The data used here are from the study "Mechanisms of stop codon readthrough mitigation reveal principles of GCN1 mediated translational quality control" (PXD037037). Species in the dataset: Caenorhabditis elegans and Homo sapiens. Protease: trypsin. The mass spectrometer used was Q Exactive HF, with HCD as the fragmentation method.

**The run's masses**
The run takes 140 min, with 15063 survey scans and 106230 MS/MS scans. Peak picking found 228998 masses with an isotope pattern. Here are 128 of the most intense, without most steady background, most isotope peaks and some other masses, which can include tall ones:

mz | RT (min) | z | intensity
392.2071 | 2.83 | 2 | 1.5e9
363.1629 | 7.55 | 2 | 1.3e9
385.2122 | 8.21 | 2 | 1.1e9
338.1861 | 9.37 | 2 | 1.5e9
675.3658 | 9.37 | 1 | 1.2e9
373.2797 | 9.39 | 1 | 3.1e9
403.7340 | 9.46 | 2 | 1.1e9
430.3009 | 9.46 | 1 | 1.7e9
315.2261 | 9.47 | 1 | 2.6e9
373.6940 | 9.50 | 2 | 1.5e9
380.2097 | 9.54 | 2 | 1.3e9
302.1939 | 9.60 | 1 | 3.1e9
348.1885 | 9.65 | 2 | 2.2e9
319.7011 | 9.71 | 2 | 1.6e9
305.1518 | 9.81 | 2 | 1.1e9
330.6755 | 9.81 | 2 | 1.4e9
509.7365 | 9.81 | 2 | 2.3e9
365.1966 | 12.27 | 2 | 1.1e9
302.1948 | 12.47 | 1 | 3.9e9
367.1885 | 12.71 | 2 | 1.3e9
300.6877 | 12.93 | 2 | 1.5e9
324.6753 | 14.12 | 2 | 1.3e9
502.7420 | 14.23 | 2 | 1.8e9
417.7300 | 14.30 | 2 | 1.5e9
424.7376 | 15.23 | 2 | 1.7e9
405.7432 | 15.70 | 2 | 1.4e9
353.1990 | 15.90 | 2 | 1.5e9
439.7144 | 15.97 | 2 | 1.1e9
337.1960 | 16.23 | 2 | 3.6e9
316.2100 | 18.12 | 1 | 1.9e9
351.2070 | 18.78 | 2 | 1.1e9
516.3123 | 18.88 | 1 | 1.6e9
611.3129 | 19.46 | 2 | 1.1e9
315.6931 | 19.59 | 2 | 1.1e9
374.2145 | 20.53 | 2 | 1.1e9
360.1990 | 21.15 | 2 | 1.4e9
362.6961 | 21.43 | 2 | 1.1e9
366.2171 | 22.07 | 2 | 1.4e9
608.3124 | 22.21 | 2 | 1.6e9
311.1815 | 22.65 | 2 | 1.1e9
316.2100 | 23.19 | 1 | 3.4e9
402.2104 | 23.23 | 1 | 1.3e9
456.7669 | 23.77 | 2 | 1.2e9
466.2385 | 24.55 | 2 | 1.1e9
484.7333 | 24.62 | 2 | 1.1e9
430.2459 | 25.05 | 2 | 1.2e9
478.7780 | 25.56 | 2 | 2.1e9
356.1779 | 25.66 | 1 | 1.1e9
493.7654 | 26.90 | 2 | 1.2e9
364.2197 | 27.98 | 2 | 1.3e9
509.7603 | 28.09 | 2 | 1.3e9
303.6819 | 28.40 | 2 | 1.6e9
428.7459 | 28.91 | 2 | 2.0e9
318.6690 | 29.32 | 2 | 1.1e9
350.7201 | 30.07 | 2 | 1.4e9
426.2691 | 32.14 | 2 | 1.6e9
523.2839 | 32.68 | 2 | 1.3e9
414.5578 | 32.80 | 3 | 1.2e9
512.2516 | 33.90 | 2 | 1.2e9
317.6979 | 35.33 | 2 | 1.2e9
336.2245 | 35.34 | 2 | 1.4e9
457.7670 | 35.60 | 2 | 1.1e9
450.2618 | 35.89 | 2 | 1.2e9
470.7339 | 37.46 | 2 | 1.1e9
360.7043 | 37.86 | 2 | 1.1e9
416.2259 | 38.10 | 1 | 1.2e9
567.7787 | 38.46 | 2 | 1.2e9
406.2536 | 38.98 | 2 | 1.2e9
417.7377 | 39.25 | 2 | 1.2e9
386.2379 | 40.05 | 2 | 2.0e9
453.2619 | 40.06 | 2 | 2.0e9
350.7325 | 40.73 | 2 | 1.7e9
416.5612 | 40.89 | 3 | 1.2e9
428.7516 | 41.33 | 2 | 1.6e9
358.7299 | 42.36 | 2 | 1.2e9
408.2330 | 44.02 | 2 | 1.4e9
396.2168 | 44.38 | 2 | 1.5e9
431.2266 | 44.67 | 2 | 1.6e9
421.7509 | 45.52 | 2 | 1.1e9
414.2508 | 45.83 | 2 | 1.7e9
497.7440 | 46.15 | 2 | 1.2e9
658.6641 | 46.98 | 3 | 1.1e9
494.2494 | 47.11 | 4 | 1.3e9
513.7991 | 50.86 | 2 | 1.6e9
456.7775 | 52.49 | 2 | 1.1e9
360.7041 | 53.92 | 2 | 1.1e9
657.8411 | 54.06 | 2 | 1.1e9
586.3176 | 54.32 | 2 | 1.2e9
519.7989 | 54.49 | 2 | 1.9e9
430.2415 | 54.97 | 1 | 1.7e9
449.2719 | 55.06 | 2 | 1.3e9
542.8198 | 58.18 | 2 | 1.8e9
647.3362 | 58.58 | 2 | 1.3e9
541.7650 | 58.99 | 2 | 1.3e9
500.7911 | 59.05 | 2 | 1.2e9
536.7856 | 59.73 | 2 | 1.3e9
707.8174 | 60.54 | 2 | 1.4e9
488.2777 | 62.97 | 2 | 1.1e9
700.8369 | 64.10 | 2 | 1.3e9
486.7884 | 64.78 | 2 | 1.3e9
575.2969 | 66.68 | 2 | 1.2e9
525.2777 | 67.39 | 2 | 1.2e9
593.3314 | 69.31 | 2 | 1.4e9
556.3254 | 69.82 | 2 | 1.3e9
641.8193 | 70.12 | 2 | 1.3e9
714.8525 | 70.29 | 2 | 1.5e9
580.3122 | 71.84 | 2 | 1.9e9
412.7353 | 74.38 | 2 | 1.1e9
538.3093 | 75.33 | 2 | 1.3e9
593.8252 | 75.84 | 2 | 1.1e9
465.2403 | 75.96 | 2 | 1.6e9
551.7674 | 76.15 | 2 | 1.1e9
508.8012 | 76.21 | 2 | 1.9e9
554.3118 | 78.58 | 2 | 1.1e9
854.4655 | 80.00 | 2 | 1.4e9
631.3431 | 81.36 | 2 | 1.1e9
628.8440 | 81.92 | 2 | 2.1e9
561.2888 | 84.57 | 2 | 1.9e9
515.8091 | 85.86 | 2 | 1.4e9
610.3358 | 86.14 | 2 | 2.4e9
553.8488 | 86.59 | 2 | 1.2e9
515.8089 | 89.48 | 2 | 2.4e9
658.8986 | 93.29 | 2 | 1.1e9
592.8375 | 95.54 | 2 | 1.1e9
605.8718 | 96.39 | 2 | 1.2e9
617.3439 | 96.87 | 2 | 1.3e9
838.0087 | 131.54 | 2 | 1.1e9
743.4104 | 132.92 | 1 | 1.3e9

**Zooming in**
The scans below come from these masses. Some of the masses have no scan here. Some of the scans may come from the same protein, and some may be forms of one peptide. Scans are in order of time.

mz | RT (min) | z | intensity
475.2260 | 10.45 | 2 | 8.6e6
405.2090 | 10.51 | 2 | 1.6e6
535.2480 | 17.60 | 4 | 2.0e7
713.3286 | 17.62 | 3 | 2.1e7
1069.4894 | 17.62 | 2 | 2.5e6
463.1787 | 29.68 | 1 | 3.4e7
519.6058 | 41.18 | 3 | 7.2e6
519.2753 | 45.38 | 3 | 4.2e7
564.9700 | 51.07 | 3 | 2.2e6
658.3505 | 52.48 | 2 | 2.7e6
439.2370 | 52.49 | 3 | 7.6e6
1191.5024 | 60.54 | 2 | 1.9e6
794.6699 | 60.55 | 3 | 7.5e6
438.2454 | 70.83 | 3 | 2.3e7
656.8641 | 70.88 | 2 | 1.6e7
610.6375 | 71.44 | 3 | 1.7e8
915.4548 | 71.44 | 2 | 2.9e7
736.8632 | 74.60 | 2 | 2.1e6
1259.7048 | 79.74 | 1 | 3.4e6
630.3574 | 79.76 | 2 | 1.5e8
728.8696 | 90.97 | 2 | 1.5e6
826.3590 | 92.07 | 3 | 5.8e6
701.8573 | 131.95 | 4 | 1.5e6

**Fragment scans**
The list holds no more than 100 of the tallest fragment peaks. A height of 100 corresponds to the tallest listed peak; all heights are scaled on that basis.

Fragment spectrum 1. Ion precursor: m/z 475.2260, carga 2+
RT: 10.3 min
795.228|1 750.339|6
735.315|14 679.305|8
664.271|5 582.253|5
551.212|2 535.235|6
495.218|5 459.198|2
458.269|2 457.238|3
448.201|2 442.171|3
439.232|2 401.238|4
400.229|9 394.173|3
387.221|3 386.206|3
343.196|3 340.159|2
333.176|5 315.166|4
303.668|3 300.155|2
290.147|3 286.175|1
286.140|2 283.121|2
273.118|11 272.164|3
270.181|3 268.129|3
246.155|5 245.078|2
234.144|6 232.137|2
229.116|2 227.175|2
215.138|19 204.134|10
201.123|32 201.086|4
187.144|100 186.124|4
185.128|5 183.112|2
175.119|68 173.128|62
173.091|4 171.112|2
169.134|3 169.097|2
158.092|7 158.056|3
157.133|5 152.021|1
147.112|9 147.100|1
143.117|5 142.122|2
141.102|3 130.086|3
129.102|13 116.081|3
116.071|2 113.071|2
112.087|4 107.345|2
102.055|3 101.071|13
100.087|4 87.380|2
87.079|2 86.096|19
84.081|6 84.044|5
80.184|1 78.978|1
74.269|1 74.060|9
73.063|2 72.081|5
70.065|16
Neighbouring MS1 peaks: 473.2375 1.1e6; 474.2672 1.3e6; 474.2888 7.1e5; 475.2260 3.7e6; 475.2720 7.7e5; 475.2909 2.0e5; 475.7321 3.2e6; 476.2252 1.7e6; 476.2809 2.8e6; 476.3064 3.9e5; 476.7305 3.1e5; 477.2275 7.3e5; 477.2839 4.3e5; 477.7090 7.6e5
Proposed peptide: TLAESDEGK, probability 99%
Peak assignments: a(1) 74.060, E-H2O immonium 84.044, K-NH3 immonium 84.081, L/I immonium 86.096, E immonium 102.055, y(1)-H2O 129.102, y(1)-NH3 130.086, y(1) 147.112, y(2)-H2O 186.124, a(2) 187.144, y(2) 204.134, b(2) 215.138, b(3) 286.175, y(3)-H2O 315.166, y(3) 333.176, y(4) 448.201, y(5) 535.235, y(6) 664.271, y(7) 735.315

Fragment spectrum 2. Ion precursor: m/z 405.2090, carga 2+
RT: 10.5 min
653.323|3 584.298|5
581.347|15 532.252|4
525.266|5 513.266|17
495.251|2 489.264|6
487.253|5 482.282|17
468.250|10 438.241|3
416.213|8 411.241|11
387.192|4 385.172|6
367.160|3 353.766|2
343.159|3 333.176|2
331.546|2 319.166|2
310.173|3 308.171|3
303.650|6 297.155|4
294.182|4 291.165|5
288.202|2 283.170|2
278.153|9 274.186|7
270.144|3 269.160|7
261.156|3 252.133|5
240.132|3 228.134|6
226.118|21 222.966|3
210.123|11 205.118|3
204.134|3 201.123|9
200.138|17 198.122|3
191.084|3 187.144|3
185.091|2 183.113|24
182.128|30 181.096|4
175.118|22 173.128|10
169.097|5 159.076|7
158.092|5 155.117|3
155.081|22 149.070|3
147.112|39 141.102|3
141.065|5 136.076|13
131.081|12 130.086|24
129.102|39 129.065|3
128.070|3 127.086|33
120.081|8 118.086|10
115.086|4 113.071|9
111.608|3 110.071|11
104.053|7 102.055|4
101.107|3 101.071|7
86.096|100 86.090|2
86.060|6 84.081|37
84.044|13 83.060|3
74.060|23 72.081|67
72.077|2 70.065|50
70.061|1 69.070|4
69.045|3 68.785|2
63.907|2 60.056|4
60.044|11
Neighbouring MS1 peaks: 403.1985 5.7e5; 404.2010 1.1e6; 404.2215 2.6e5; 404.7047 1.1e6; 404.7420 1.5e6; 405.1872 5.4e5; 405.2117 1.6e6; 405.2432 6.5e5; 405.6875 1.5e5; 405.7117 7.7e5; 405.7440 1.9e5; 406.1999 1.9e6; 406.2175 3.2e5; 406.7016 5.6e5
Proposed peptide: GPAAPPGDK, probability 99%
Peak assignments: P immonium 70.065, K-NH3 immonium 84.081, K immonium 101.107, a(2) 127.086, y(1)-H2O 129.102, y(1)-NH3 130.086, y(1) 147.112, b(2) 155.081, a(3) 198.122, b(3) 226.118, internal PAA 240.132, internal PPG 252.133, a(4) 269.160, b(4) 297.155, internal PPGD 367.160, y(4) 416.213, y(5)-H2O 495.251, y(5) 513.266, y(6) 584.298

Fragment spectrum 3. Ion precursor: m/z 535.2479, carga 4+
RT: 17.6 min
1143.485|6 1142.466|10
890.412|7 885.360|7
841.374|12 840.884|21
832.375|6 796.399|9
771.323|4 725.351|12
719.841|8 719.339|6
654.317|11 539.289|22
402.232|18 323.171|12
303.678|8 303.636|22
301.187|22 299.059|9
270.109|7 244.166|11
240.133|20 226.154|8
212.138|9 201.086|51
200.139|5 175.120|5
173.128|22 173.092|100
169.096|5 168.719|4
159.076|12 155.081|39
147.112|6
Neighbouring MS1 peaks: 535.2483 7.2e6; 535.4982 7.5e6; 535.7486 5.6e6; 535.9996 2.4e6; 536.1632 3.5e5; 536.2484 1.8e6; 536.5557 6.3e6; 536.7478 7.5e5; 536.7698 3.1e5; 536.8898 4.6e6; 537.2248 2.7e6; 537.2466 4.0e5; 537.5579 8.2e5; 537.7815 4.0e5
Proposed peptide: AEGTVNEGRPESDAADHTGPK, probability 99%
Peak assignments: y(1) 147.112, internal GP 155.081, internal GT 159.076, a(2) 173.092, b(2) 201.086, y(2)-H2O 226.154, y(2) 244.166, y(3) 301.187, y(4) 402.232, y(5) 539.289, y(6) 654.317, y(14) 2+ 719.339, y(14) 2+ iso1 719.841, y(7) 725.351, y(8) 796.399, y(16)-NH3 2+ 832.375, y(16) 2+ 840.884, y(17) 2+ 890.412

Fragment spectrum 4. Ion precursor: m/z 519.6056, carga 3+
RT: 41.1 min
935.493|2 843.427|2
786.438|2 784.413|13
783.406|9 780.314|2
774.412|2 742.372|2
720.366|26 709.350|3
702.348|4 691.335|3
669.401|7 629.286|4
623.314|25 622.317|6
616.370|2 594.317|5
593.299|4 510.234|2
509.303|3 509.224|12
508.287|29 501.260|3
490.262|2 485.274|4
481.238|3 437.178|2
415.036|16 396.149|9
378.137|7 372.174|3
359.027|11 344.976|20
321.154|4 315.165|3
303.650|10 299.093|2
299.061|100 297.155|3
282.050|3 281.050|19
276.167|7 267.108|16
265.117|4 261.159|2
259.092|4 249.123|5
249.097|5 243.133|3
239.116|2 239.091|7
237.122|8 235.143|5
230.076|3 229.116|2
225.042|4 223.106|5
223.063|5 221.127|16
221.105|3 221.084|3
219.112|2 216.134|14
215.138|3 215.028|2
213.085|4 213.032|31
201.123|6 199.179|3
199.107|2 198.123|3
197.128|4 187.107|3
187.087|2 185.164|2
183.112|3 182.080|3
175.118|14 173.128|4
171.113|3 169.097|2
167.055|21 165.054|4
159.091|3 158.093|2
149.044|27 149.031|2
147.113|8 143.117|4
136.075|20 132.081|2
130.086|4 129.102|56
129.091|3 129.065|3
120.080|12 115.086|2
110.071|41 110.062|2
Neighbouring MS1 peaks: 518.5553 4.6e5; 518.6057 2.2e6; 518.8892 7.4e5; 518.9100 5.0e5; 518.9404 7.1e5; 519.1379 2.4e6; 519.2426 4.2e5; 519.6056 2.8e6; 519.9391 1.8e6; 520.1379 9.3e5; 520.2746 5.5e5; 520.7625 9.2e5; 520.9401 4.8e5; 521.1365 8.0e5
Proposed peptide: HEELLSKPN(deam)GIYR, probability 99%
Peak assignments: H immonium 110.071, Y immonium 136.075, y(1)-NH3 158.093, y(1) 175.118, a(2) 239.116, b(2)-H2O 249.097, b(2) 267.108, y(5)-NH3 2+ 303.650, y(2)-NH3 321.154, internal EEL 372.174, b(3)-H2O 378.137, b(3) 396.149, y(4) 508.287, b(5) 622.317, y(5) 623.314, b(6)-H2O 691.335, b(6) 709.350, y(6) 720.366, y(8) 935.493

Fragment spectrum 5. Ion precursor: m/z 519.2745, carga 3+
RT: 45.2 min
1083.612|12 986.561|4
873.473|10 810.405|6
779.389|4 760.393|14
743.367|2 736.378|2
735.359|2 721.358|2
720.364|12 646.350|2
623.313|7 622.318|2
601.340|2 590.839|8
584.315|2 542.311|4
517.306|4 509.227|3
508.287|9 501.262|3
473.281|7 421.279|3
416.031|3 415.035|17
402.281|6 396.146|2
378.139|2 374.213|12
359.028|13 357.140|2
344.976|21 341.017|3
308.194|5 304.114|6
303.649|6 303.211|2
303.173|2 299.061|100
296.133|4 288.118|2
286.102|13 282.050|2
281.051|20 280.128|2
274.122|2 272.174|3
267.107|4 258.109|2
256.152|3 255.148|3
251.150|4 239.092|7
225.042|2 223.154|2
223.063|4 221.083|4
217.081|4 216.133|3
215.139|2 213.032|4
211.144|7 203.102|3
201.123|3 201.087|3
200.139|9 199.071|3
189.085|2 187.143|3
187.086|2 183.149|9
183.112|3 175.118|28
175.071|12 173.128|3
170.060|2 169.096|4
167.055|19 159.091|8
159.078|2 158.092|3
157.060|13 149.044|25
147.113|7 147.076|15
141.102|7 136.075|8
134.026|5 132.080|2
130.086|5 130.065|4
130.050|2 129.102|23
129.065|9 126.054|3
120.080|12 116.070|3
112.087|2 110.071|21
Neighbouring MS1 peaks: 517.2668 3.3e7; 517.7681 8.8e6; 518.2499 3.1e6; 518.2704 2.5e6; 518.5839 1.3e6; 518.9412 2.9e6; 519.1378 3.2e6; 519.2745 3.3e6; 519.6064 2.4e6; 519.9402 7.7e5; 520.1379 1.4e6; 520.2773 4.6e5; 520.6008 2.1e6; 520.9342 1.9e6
Relative to scan 4, this peptide measures about 0.99 Da lighter. Shared peaks include that scan's b(2), b(3), b(5), y(1) and y(4).
Proposed peptide: HEELLSKPNGIYR, probability 90%
Peak assignments: H immonium 110.071, R-NH3 immonium 112.087, Y immonium 136.075, y(1)-NH3 158.092, y(1) 175.118, b(2) 267.107, b(3)-H2O 378.139, b(3) 396.146, y(4) 508.287, b(4) 509.227, b(5) 622.318

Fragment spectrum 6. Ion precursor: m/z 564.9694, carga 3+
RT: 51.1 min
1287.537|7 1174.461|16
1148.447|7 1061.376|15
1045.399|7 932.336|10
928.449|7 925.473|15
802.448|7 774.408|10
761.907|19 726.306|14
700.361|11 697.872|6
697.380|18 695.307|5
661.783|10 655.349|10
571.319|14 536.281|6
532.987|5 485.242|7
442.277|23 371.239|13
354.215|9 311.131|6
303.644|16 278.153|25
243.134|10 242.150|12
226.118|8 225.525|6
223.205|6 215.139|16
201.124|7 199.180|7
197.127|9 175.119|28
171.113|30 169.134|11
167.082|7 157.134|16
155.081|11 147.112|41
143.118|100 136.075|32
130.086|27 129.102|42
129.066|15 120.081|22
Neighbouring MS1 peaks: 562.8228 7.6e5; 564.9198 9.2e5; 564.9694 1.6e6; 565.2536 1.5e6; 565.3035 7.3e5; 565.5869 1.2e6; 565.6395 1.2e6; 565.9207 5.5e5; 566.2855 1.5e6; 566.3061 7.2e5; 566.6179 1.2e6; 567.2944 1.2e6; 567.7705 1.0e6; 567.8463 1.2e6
Proposed peptide: GLEAQRLPGAEEAPVR, probability 99%
Peak assignments: a(2) 143.118, b(2) 171.113, y(1) 175.119, internal PGA 226.118, y(3)-NH3 354.215, y(3) 371.239, y(4) 442.277, internal EAQR 485.242, y(5) 571.319, b(6) 655.349, y(13) 2+ 697.380, y(6) 700.361, y(14) 2+ 761.907, y(9) 925.473

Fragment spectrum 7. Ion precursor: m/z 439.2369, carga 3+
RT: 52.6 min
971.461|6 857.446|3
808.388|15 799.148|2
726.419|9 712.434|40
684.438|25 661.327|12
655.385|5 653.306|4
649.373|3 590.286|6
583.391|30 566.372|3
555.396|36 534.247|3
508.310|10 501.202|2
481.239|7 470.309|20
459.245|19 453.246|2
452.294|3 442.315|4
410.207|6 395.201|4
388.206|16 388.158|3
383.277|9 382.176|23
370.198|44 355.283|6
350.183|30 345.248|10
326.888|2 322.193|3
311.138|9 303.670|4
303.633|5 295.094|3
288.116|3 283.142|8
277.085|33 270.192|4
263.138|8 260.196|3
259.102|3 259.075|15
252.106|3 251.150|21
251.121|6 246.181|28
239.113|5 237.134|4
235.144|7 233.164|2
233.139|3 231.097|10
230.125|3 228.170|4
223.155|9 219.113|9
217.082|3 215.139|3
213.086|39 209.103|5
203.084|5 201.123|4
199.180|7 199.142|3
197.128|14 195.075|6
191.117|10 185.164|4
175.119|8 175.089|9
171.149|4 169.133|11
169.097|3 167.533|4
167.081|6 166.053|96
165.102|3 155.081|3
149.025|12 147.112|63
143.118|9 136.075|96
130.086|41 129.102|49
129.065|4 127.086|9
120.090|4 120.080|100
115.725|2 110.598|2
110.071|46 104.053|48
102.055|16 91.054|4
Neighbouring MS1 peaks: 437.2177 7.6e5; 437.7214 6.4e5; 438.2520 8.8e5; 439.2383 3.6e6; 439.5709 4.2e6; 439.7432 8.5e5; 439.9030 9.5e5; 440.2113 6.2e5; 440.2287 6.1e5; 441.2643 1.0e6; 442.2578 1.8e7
Proposed peptide: HLHAMAFYVVK, probability 99%
Peak assignments: M immonium 104.053, H immonium 110.071, F immonium 120.080, y(1)-H2O 129.102, y(1)-NH3 130.086, Y immonium 136.075, y(1) 147.112, internal VV-CO 171.149, internal AM-CO 175.089, internal AF-CO 191.117, internal VV 199.142, internal AM 203.084, internal HA 209.103, internal AF 219.113, a(2) 223.155, y(2)-H2O 228.170, b(4) 2+ 230.125, b(2)-H2O 233.139, internal YV-CO 235.144, y(2) 246.181, b(2) 251.150, internal YV 263.138, internal FY-CO 283.142, internal FY 311.138, y(3) 345.248, b(3)-H2O 370.198, internal AFY 382.176, b(3) 388.206, internal FYV 410.207, b(4) 459.245, y(4) 508.310, b(5) 590.286, y(5) 655.385, b(6) 661.327, y(6) 726.419, b(7) 808.388, y(7) 857.446, b(8) 971.461

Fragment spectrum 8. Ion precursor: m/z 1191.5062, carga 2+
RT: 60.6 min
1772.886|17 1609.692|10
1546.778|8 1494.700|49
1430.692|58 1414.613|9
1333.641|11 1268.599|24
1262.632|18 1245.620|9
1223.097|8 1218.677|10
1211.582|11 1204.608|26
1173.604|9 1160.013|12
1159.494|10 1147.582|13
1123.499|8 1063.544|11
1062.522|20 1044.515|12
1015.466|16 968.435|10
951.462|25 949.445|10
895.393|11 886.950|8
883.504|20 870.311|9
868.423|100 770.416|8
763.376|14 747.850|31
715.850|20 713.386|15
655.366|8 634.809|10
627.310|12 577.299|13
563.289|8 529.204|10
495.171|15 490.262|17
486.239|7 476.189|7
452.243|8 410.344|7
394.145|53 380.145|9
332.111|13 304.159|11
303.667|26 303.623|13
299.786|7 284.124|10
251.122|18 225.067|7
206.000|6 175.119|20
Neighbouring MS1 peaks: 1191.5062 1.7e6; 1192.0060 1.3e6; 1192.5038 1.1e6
Proposed peptide: MFDYTDDPEGPVM(ox)PGSHSVER, probability 99%
Peak assignments: y(1) 175.119, a(2) 251.122, internal PEG 284.124, y(2) 304.159, internal DYT 380.145, b(3) 394.145, y(4) 490.262, internal DYTD 495.171, y(5) 627.310, y(12) 2+ 634.809, y(14)-CH4SO 2+ 715.850, y(14) 2+ 747.850, y(8) 868.423, b(7)-H2O 870.311, y(9)-CH4SO 951.462, y(9) 1015.466, y(11)-CH4SO 1147.582, y(12)-CH4SO 1204.608, y(11) 1211.582, y(12) 1268.599, y(13)-CH4SO 1333.641, y(14)-CH4SO 1430.692, y(14) 1494.700

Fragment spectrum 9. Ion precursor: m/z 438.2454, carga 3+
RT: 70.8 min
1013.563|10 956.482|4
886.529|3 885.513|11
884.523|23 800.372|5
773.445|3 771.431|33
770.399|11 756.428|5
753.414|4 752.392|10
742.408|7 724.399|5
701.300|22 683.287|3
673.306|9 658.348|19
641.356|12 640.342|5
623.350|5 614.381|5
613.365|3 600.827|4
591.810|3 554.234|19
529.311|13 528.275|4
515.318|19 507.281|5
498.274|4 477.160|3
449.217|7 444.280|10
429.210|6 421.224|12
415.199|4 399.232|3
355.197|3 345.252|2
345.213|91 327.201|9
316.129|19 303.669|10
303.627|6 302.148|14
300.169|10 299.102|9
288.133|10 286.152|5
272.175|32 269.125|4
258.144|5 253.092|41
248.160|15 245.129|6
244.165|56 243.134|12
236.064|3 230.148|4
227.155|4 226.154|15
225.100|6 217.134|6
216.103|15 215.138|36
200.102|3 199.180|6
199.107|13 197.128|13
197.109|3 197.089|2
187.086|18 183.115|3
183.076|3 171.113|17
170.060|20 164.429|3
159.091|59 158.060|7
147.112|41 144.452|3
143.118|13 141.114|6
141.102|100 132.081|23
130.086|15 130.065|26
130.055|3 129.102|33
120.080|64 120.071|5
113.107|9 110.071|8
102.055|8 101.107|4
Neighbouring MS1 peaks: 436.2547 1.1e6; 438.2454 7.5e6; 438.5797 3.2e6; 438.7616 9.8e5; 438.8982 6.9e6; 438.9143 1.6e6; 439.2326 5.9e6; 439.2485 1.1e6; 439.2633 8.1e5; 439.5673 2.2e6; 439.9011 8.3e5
Proposed peptide: LWELLEREPK, probability 99%
Peak assignments: K immonium 101.107, E immonium 102.055, y(1)-H2O 129.102, y(1)-NH3 130.086, y(1) 147.112, W immonium 159.091, y(2)-H2O 226.154, y(2) 244.165, a(2) 272.175, b(2) 300.169, y(3)-H2O 355.197, internal LER 399.232, b(3) 429.210, y(8)-H2O 2+ 498.274, y(8) 2+ 507.281, internal LERE 528.275, y(4) 529.311, y(9)-NH3 2+ 591.810, y(5)-H2O 640.342, y(5) 658.348, y(6)-H2O 753.414, y(6) 771.431, y(7) 884.523, y(8) 1013.563
Likely co-fragmented peptide: DHPFGFVAVPTK, charge 3, m/z 438.90; its peaks: y(2) 248.160, b(2) 253.092, y(3) 345.213, y(4) 444.280, y(5) 515.318, b(5) 554.234, y(6) 614.381, b(6) 701.300, b(7) 800.372

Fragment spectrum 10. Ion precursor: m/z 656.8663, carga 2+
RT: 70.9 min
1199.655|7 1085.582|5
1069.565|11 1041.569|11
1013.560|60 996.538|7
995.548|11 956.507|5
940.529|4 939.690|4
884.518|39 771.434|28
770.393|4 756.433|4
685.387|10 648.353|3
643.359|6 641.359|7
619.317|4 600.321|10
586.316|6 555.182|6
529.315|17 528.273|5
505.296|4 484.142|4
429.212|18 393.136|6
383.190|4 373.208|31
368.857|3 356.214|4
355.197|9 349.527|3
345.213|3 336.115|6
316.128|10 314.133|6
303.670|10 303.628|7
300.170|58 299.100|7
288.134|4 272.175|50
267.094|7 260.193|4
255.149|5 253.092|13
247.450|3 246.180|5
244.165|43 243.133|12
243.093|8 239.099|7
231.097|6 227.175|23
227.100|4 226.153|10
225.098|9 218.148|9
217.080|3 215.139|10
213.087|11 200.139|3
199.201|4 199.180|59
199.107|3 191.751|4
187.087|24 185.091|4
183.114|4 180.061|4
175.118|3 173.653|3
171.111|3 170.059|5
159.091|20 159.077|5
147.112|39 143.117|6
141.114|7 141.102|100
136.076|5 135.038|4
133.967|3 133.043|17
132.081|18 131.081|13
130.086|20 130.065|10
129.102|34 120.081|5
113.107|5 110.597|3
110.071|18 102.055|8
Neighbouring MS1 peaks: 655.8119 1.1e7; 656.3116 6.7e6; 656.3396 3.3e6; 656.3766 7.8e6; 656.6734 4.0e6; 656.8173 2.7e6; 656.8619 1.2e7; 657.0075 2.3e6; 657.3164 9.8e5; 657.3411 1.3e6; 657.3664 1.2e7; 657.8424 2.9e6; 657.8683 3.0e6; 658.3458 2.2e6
Same neutral mass as scan 9, at another charge and at about the same time. Shared peaks include that scan's b(2), b(3), y(1), y(2), y(6), y(7) and y(8).
Proposed peptide: LWELLEREPK, probability 99%
Peak assignments: E immonium 102.055, y(1)-H2O 129.102, y(1)-NH3 130.086, y(1) 147.112, W immonium 159.091, internal LL-CO 199.180, internal EL-CO 215.139, y(2)-H2O 226.153, internal LL 227.175, internal EL 243.133, y(2) 244.165, a(2) 272.175, internal WE-CO 288.134, b(2) 300.170, internal WE 316.128, y(3)-H2O 355.197, y(3) 373.208, b(3) 429.212, internal LERE 528.273, y(9) 2+ 600.321, parent-NH3 2+ 648.353, y(6) 771.434, y(7) 884.518, b(7) 940.529, y(8)-H2O 995.548, y(8)-NH3 996.538, y(8) 1013.560, a(8) 1041.569, b(8) 1069.565

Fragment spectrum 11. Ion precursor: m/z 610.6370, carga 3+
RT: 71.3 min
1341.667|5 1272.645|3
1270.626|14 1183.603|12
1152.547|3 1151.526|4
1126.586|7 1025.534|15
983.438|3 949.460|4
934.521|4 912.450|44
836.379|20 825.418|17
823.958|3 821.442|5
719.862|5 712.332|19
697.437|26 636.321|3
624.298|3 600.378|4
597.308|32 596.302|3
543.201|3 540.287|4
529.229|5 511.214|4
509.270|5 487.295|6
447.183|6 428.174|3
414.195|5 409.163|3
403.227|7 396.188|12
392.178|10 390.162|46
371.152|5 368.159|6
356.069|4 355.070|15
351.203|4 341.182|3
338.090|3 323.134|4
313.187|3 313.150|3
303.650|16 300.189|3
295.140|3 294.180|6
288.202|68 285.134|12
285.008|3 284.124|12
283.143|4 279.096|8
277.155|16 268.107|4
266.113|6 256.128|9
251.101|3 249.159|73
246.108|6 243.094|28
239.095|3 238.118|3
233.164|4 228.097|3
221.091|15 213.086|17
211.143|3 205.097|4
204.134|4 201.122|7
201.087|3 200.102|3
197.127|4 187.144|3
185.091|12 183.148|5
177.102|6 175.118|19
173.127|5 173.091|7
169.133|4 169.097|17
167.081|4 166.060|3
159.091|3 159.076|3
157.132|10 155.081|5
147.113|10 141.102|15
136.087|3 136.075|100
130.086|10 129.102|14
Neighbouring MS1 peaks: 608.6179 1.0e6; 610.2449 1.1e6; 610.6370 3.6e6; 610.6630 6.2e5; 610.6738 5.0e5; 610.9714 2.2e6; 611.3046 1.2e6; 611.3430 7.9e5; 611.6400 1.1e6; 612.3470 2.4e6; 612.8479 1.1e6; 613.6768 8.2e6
Proposed peptide: LYDPASGTISLDGHDIR, probability 99%
Peak assignments: Y immonium 136.075, internal PA-CO 141.102, internal AS 159.076, internal PA 169.097, internal IS-CO 173.127, y(1) 175.118, internal DP-CO 185.091, internal IS 201.122, internal DP 213.086, internal SGT-H2O 228.097, internal PAS-H2O 238.118, internal SGT 246.108, a(2) 249.159, internal YD-CO 251.101, internal PAS 256.128, b(2) 277.155, internal YD 279.096, internal DPA 284.124, y(2) 288.202, internal PASG 313.150, internal DPAS 371.152, b(3) 392.178, y(3) 403.227, internal PASGT 414.195, internal YDPA 447.183, y(4) 540.287, y(5) 597.308, y(6) 712.332, y(14) 2+ 719.862, y(7) 825.418, y(8) 912.450, y(9) 1025.534, y(10) 1126.586, y(11) 1183.603, y(12) 1270.626, y(13) 1341.667

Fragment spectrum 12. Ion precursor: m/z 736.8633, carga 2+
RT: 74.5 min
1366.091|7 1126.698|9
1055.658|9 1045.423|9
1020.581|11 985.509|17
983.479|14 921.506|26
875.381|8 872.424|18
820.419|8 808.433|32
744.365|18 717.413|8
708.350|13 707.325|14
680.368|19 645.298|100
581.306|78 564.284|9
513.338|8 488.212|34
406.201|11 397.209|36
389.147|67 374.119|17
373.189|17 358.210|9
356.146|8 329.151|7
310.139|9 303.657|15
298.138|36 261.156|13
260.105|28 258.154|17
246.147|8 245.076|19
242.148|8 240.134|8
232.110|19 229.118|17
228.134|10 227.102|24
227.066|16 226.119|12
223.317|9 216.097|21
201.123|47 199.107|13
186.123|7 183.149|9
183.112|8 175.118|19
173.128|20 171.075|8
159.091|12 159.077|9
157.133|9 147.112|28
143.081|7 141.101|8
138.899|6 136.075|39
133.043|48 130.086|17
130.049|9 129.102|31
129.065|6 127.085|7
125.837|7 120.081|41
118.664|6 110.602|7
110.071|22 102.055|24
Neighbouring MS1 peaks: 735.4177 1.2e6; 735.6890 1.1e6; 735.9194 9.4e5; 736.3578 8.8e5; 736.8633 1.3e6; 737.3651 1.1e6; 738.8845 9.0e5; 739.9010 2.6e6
Proposed peptide: DIC(cam)VIQVPPEM(ox)R, probability 99%
Peak assignments: E immonium 102.055, C(cam) immonium 133.043, y(1) 175.118, a(2) 201.123, b(2) 229.118, y(2)-CH4SO 258.154, internal IC(cam)V 373.189, b(3) 389.147, b(4) 488.212, y(5) 645.298, y(6)-CH4SO 680.368, y(6) 744.365, y(7) 872.424, y(8)-CH4SO 921.506, y(8) 985.509, y(9)-CH4SO 1020.581

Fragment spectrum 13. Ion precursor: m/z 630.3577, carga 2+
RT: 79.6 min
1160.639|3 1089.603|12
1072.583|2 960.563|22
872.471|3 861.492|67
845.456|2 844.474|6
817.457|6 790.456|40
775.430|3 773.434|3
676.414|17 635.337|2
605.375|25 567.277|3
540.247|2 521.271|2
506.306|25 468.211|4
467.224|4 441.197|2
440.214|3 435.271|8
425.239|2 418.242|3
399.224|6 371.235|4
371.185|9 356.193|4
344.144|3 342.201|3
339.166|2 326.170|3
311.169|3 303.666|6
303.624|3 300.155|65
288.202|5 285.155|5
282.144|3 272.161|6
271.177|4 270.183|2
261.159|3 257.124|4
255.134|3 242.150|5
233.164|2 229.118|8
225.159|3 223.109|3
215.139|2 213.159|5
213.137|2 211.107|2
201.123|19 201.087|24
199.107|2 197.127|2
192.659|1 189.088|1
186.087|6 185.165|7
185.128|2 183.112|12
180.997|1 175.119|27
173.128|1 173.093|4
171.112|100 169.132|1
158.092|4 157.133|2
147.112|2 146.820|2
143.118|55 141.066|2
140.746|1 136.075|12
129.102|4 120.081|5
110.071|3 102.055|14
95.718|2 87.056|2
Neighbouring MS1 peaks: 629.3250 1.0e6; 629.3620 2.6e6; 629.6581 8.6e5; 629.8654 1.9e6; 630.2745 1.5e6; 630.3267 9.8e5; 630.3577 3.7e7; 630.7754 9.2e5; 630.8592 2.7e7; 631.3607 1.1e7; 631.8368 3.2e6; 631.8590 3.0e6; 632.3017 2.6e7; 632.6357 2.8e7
Proposed peptide: VAEVANAVAFIR, probability 99%
Peak assignments: N immonium 87.056, E immonium 102.055, F immonium 120.081, a(2) 143.118, y(1)-NH3 158.092, b(2) 171.112, internal AE-CO 173.093, y(1) 175.119, internal AN 186.087, internal AE 201.087, internal EV-CO 201.123, internal EV-H2O 211.107, internal EV 229.118, internal FI-CO 233.164, internal AVA 242.150, internal ANA 257.124, internal FI 261.159, y(2)-NH3 271.177, a(3) 272.161, b(3)-H2O 282.144, internal VAN 285.155, y(2) 288.202, b(3) 300.155, internal VANA 356.193, b(4) 399.224, y(3)-NH3 418.242, y(3) 435.271, y(4) 506.306, b(6)-NH3 567.277, y(5) 605.375, y(6) 676.414, y(7)-NH3 773.434, y(7) 790.456, y(8)-NH3 844.474, y(8) 861.492, y(9) 960.563, y(10)-NH3 1072.583, y(10) 1089.603, y(11) 1160.639

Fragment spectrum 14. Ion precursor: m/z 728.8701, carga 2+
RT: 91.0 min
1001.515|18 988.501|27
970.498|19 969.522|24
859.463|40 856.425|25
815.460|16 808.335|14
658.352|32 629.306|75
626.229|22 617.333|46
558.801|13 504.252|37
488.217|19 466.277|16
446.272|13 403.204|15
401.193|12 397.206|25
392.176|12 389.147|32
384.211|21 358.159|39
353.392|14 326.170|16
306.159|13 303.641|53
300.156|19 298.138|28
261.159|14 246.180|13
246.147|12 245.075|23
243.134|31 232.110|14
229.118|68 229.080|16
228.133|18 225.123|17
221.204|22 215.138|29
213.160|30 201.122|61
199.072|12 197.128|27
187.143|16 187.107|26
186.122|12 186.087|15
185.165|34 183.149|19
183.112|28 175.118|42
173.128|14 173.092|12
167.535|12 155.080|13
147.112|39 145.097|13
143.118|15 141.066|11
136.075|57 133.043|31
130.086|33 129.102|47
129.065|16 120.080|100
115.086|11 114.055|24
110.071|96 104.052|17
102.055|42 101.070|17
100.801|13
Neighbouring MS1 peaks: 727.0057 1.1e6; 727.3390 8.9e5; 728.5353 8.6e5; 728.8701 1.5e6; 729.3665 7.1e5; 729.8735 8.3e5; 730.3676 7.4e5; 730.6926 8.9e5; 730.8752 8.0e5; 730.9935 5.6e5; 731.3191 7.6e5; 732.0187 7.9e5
Relative to scan 12, this peptide measures about 15.99 Da lighter. Recurring here: that scan's b(2), b(3), b(4) and y(1). Moved by the same mass: scan 12's y(5) to 629.306, y(7) to 856.425, y(8) to 969.522.
Proposed peptide: DIC(cam)VIQVPPEMR, probability 90%
Peak assignments: Q immonium 101.070, E immonium 102.055, M immonium 104.052, C(cam) immonium 133.043, y(1) 175.118, a(2) 201.122, b(2) 229.118, y(2) 306.159, b(3) 389.147, b(4) 488.217, y(5) 629.306, y(7) 856.425, y(8) 969.522

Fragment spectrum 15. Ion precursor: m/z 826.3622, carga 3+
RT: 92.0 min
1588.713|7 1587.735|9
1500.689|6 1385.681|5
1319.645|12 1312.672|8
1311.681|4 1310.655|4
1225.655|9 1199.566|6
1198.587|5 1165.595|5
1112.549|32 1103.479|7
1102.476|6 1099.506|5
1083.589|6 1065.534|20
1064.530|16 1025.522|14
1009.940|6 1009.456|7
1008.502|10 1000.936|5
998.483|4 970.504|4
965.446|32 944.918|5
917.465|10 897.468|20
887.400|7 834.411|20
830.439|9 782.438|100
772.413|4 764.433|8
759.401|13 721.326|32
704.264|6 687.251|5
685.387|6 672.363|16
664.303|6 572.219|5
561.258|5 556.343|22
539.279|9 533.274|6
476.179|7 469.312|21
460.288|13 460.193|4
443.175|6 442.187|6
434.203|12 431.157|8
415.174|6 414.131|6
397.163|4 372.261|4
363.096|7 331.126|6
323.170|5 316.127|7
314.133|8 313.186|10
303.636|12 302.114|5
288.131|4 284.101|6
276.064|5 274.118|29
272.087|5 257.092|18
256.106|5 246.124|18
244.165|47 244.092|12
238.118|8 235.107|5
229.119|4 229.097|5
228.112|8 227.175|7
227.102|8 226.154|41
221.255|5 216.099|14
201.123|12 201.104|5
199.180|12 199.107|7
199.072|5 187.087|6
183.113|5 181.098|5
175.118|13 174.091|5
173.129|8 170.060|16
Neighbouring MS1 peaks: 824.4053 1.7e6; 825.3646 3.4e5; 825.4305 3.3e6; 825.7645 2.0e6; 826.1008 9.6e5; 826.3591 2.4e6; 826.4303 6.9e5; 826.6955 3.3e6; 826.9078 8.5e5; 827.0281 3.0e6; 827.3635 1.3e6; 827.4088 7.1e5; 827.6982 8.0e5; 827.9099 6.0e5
Proposed peptide: WSWEDWSDC(cam)LSQDPESPKPK, probability 99%
Peak assignments: y(2)-H2O 226.154, y(2) 244.165, a(2) 246.124, b(2)-H2O 256.106, b(2) 274.118, internal SPK 313.186, internal PES 314.133, internal SQD 331.126, internal SDC(cam) 363.096, y(3) 372.261, internal WED 431.157, b(3)-H2O 442.187, b(3) 460.193, y(4) 469.312, internal SDC(cam)L 476.179, internal PESPK 539.279, y(5) 556.343, y(6) 685.387, b(5) 704.264, y(7)-H2O 764.433, y(7) 782.438, y(15) 2+ 887.400, y(8) 897.468, y(16) 2+ 944.918, y(17)-NH3 2+ 1000.936, y(9)-NH3 1008.502, y(17) 2+ 1009.456, y(9) 1025.522, y(18) 2+ 1102.476, y(10) 1112.549, y(11) 1225.655, y(12) 1385.681, y(13) 1500.689, y(14) 1587.735
Likely co-fragmented peptide: VTSVVFHPSQDLVFSASPDATIR, charge 3, m/z 825.09; its peaks: y(1) 175.118, b(2) 201.123, y(4) 460.288, y(6) 672.363, y(7) 759.401, y(8) 830.439, y(9) 917.465, y(10) 1064.530

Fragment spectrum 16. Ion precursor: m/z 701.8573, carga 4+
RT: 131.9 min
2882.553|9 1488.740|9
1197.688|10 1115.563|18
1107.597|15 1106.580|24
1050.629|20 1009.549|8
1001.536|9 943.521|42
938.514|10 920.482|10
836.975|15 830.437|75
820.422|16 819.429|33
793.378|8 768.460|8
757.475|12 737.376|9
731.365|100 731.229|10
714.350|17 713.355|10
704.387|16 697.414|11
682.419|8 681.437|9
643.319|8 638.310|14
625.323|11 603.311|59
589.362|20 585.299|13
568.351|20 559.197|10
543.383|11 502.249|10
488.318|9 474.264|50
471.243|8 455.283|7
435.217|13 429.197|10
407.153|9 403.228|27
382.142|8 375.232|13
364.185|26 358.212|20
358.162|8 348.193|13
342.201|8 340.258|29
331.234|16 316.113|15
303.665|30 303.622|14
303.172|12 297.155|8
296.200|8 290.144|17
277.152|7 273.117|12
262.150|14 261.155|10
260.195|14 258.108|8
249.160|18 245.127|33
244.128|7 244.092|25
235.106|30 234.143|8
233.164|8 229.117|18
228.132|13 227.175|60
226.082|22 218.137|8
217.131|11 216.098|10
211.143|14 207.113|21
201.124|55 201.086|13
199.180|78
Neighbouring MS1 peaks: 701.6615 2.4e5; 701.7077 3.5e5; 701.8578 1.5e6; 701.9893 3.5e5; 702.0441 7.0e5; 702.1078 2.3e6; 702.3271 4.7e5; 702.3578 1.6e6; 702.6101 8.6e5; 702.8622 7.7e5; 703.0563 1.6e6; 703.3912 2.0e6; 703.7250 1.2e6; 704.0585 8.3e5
Proposed peptide: ILLLDEATSALDAENEYLVQEALDR, probability 99%
Peak assignments: a(2) 199.180, internal EA 201.086, internal LD-CO 201.124, internal EN-CO 216.098, internal EN-H2O 226.082, b(2) 227.175, internal VQ 228.132, internal LD 229.117, internal EN 244.092, internal YL-CO 249.160, internal QE 258.108, y(2)-NH3 273.117, internal YL 277.152, y(2) 290.144, internal DEA 316.113, b(3) 340.258, internal LLD 342.201, internal LDE 358.162, y(3) 403.228, internal NEY 407.153, internal LDEA 429.197, internal LLLD 455.283, internal LLDE 471.243, y(4) 474.264, y(5)-H2O 585.299, y(5) 603.311, b(6) 697.414, y(6)-H2O 713.355, y(6) 731.365, y(7) 830.437, b(9)-H2O 938.514, y(8) 943.521, b(10)-H2O 1009.549, y(9) 1106.580

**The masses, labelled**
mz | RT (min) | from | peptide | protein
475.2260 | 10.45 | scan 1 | TLAESDEGK | NCBP1
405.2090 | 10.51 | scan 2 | GPAAPPGDK | ABCB10
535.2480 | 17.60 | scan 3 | AEGTVNEGRPESDAADHTGPK | MALSU1
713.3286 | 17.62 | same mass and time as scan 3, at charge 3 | AEGTVNEGRPESDAADHTGPK | MALSU1
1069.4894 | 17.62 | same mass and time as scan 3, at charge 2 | AEGTVNEGRPESDAADHTGPK | MALSU1
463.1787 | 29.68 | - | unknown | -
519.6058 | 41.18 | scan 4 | HEELLSKPN(deam)GIYR | ABCB10
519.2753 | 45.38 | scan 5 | HEELLSKPNGIYR | ABCB10
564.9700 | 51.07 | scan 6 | GLEAQRLPGAEEAPVR | KIF7
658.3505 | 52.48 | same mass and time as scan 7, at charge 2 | HLHAMAFYVVK | MALSU1
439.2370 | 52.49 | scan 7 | HLHAMAFYVVK | MALSU1
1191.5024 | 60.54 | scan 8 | MFDYTDDPEGPVM(ox)PGSHSVER | NCBP1
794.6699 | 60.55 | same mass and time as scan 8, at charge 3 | MFDYTDDPEGPVM(ox)PGSHSVER | NCBP1
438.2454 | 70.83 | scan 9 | LWELLEREPK | ABCB10
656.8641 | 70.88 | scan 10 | LWELLEREPK | ABCB10
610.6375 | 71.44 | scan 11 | LYDPASGTISLDGHDIR | ABCB10
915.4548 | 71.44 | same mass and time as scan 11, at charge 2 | LYDPASGTISLDGHDIR | ABCB10
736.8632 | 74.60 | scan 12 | DIC(cam)VIQVPPEM(ox)R | MALSU1
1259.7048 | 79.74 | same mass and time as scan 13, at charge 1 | VAEVANAVAFIR | ABCB10
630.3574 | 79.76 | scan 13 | VAEVANAVAFIR | ABCB10
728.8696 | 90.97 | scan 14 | DIC(cam)VIQVPPEMR | MALSU1
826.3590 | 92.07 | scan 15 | WSWEDWSDC(cam)LSQDPESPKPK | NCBP1
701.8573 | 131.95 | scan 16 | ILLLDEATSALDAENEYLVQEALDR | ABCB10

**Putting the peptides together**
- Scans 1, 8 and 15: 3 peptides of Nuclear cap-binding protein subunit 1 (NCBP1, Q09161, Homo sapiens). These scans cover residues 291-311, 428-447 and 575-583 of its 790 residues.
- Scans 2, 4, 5, 9, 10, 11, 13 and 16: 6 peptides of ATP-binding cassette sub-family B member 10, mitochondrial (ABCB10, Q9NRK6, Homo sapiens). These scans cover residues 136-144, 465-474, 543-559, 606-617, 654-678 and 715-727 of its 738 residues.
- Scans 3, 7, 12 and 14: 3 peptides of Mitochondrial assembly of ribosomal large subunit protein 1 (MALSU1, Q96EH3, Homo sapiens). These scans cover residues 71-91, 108-119 and 134-144 of its 234 residues.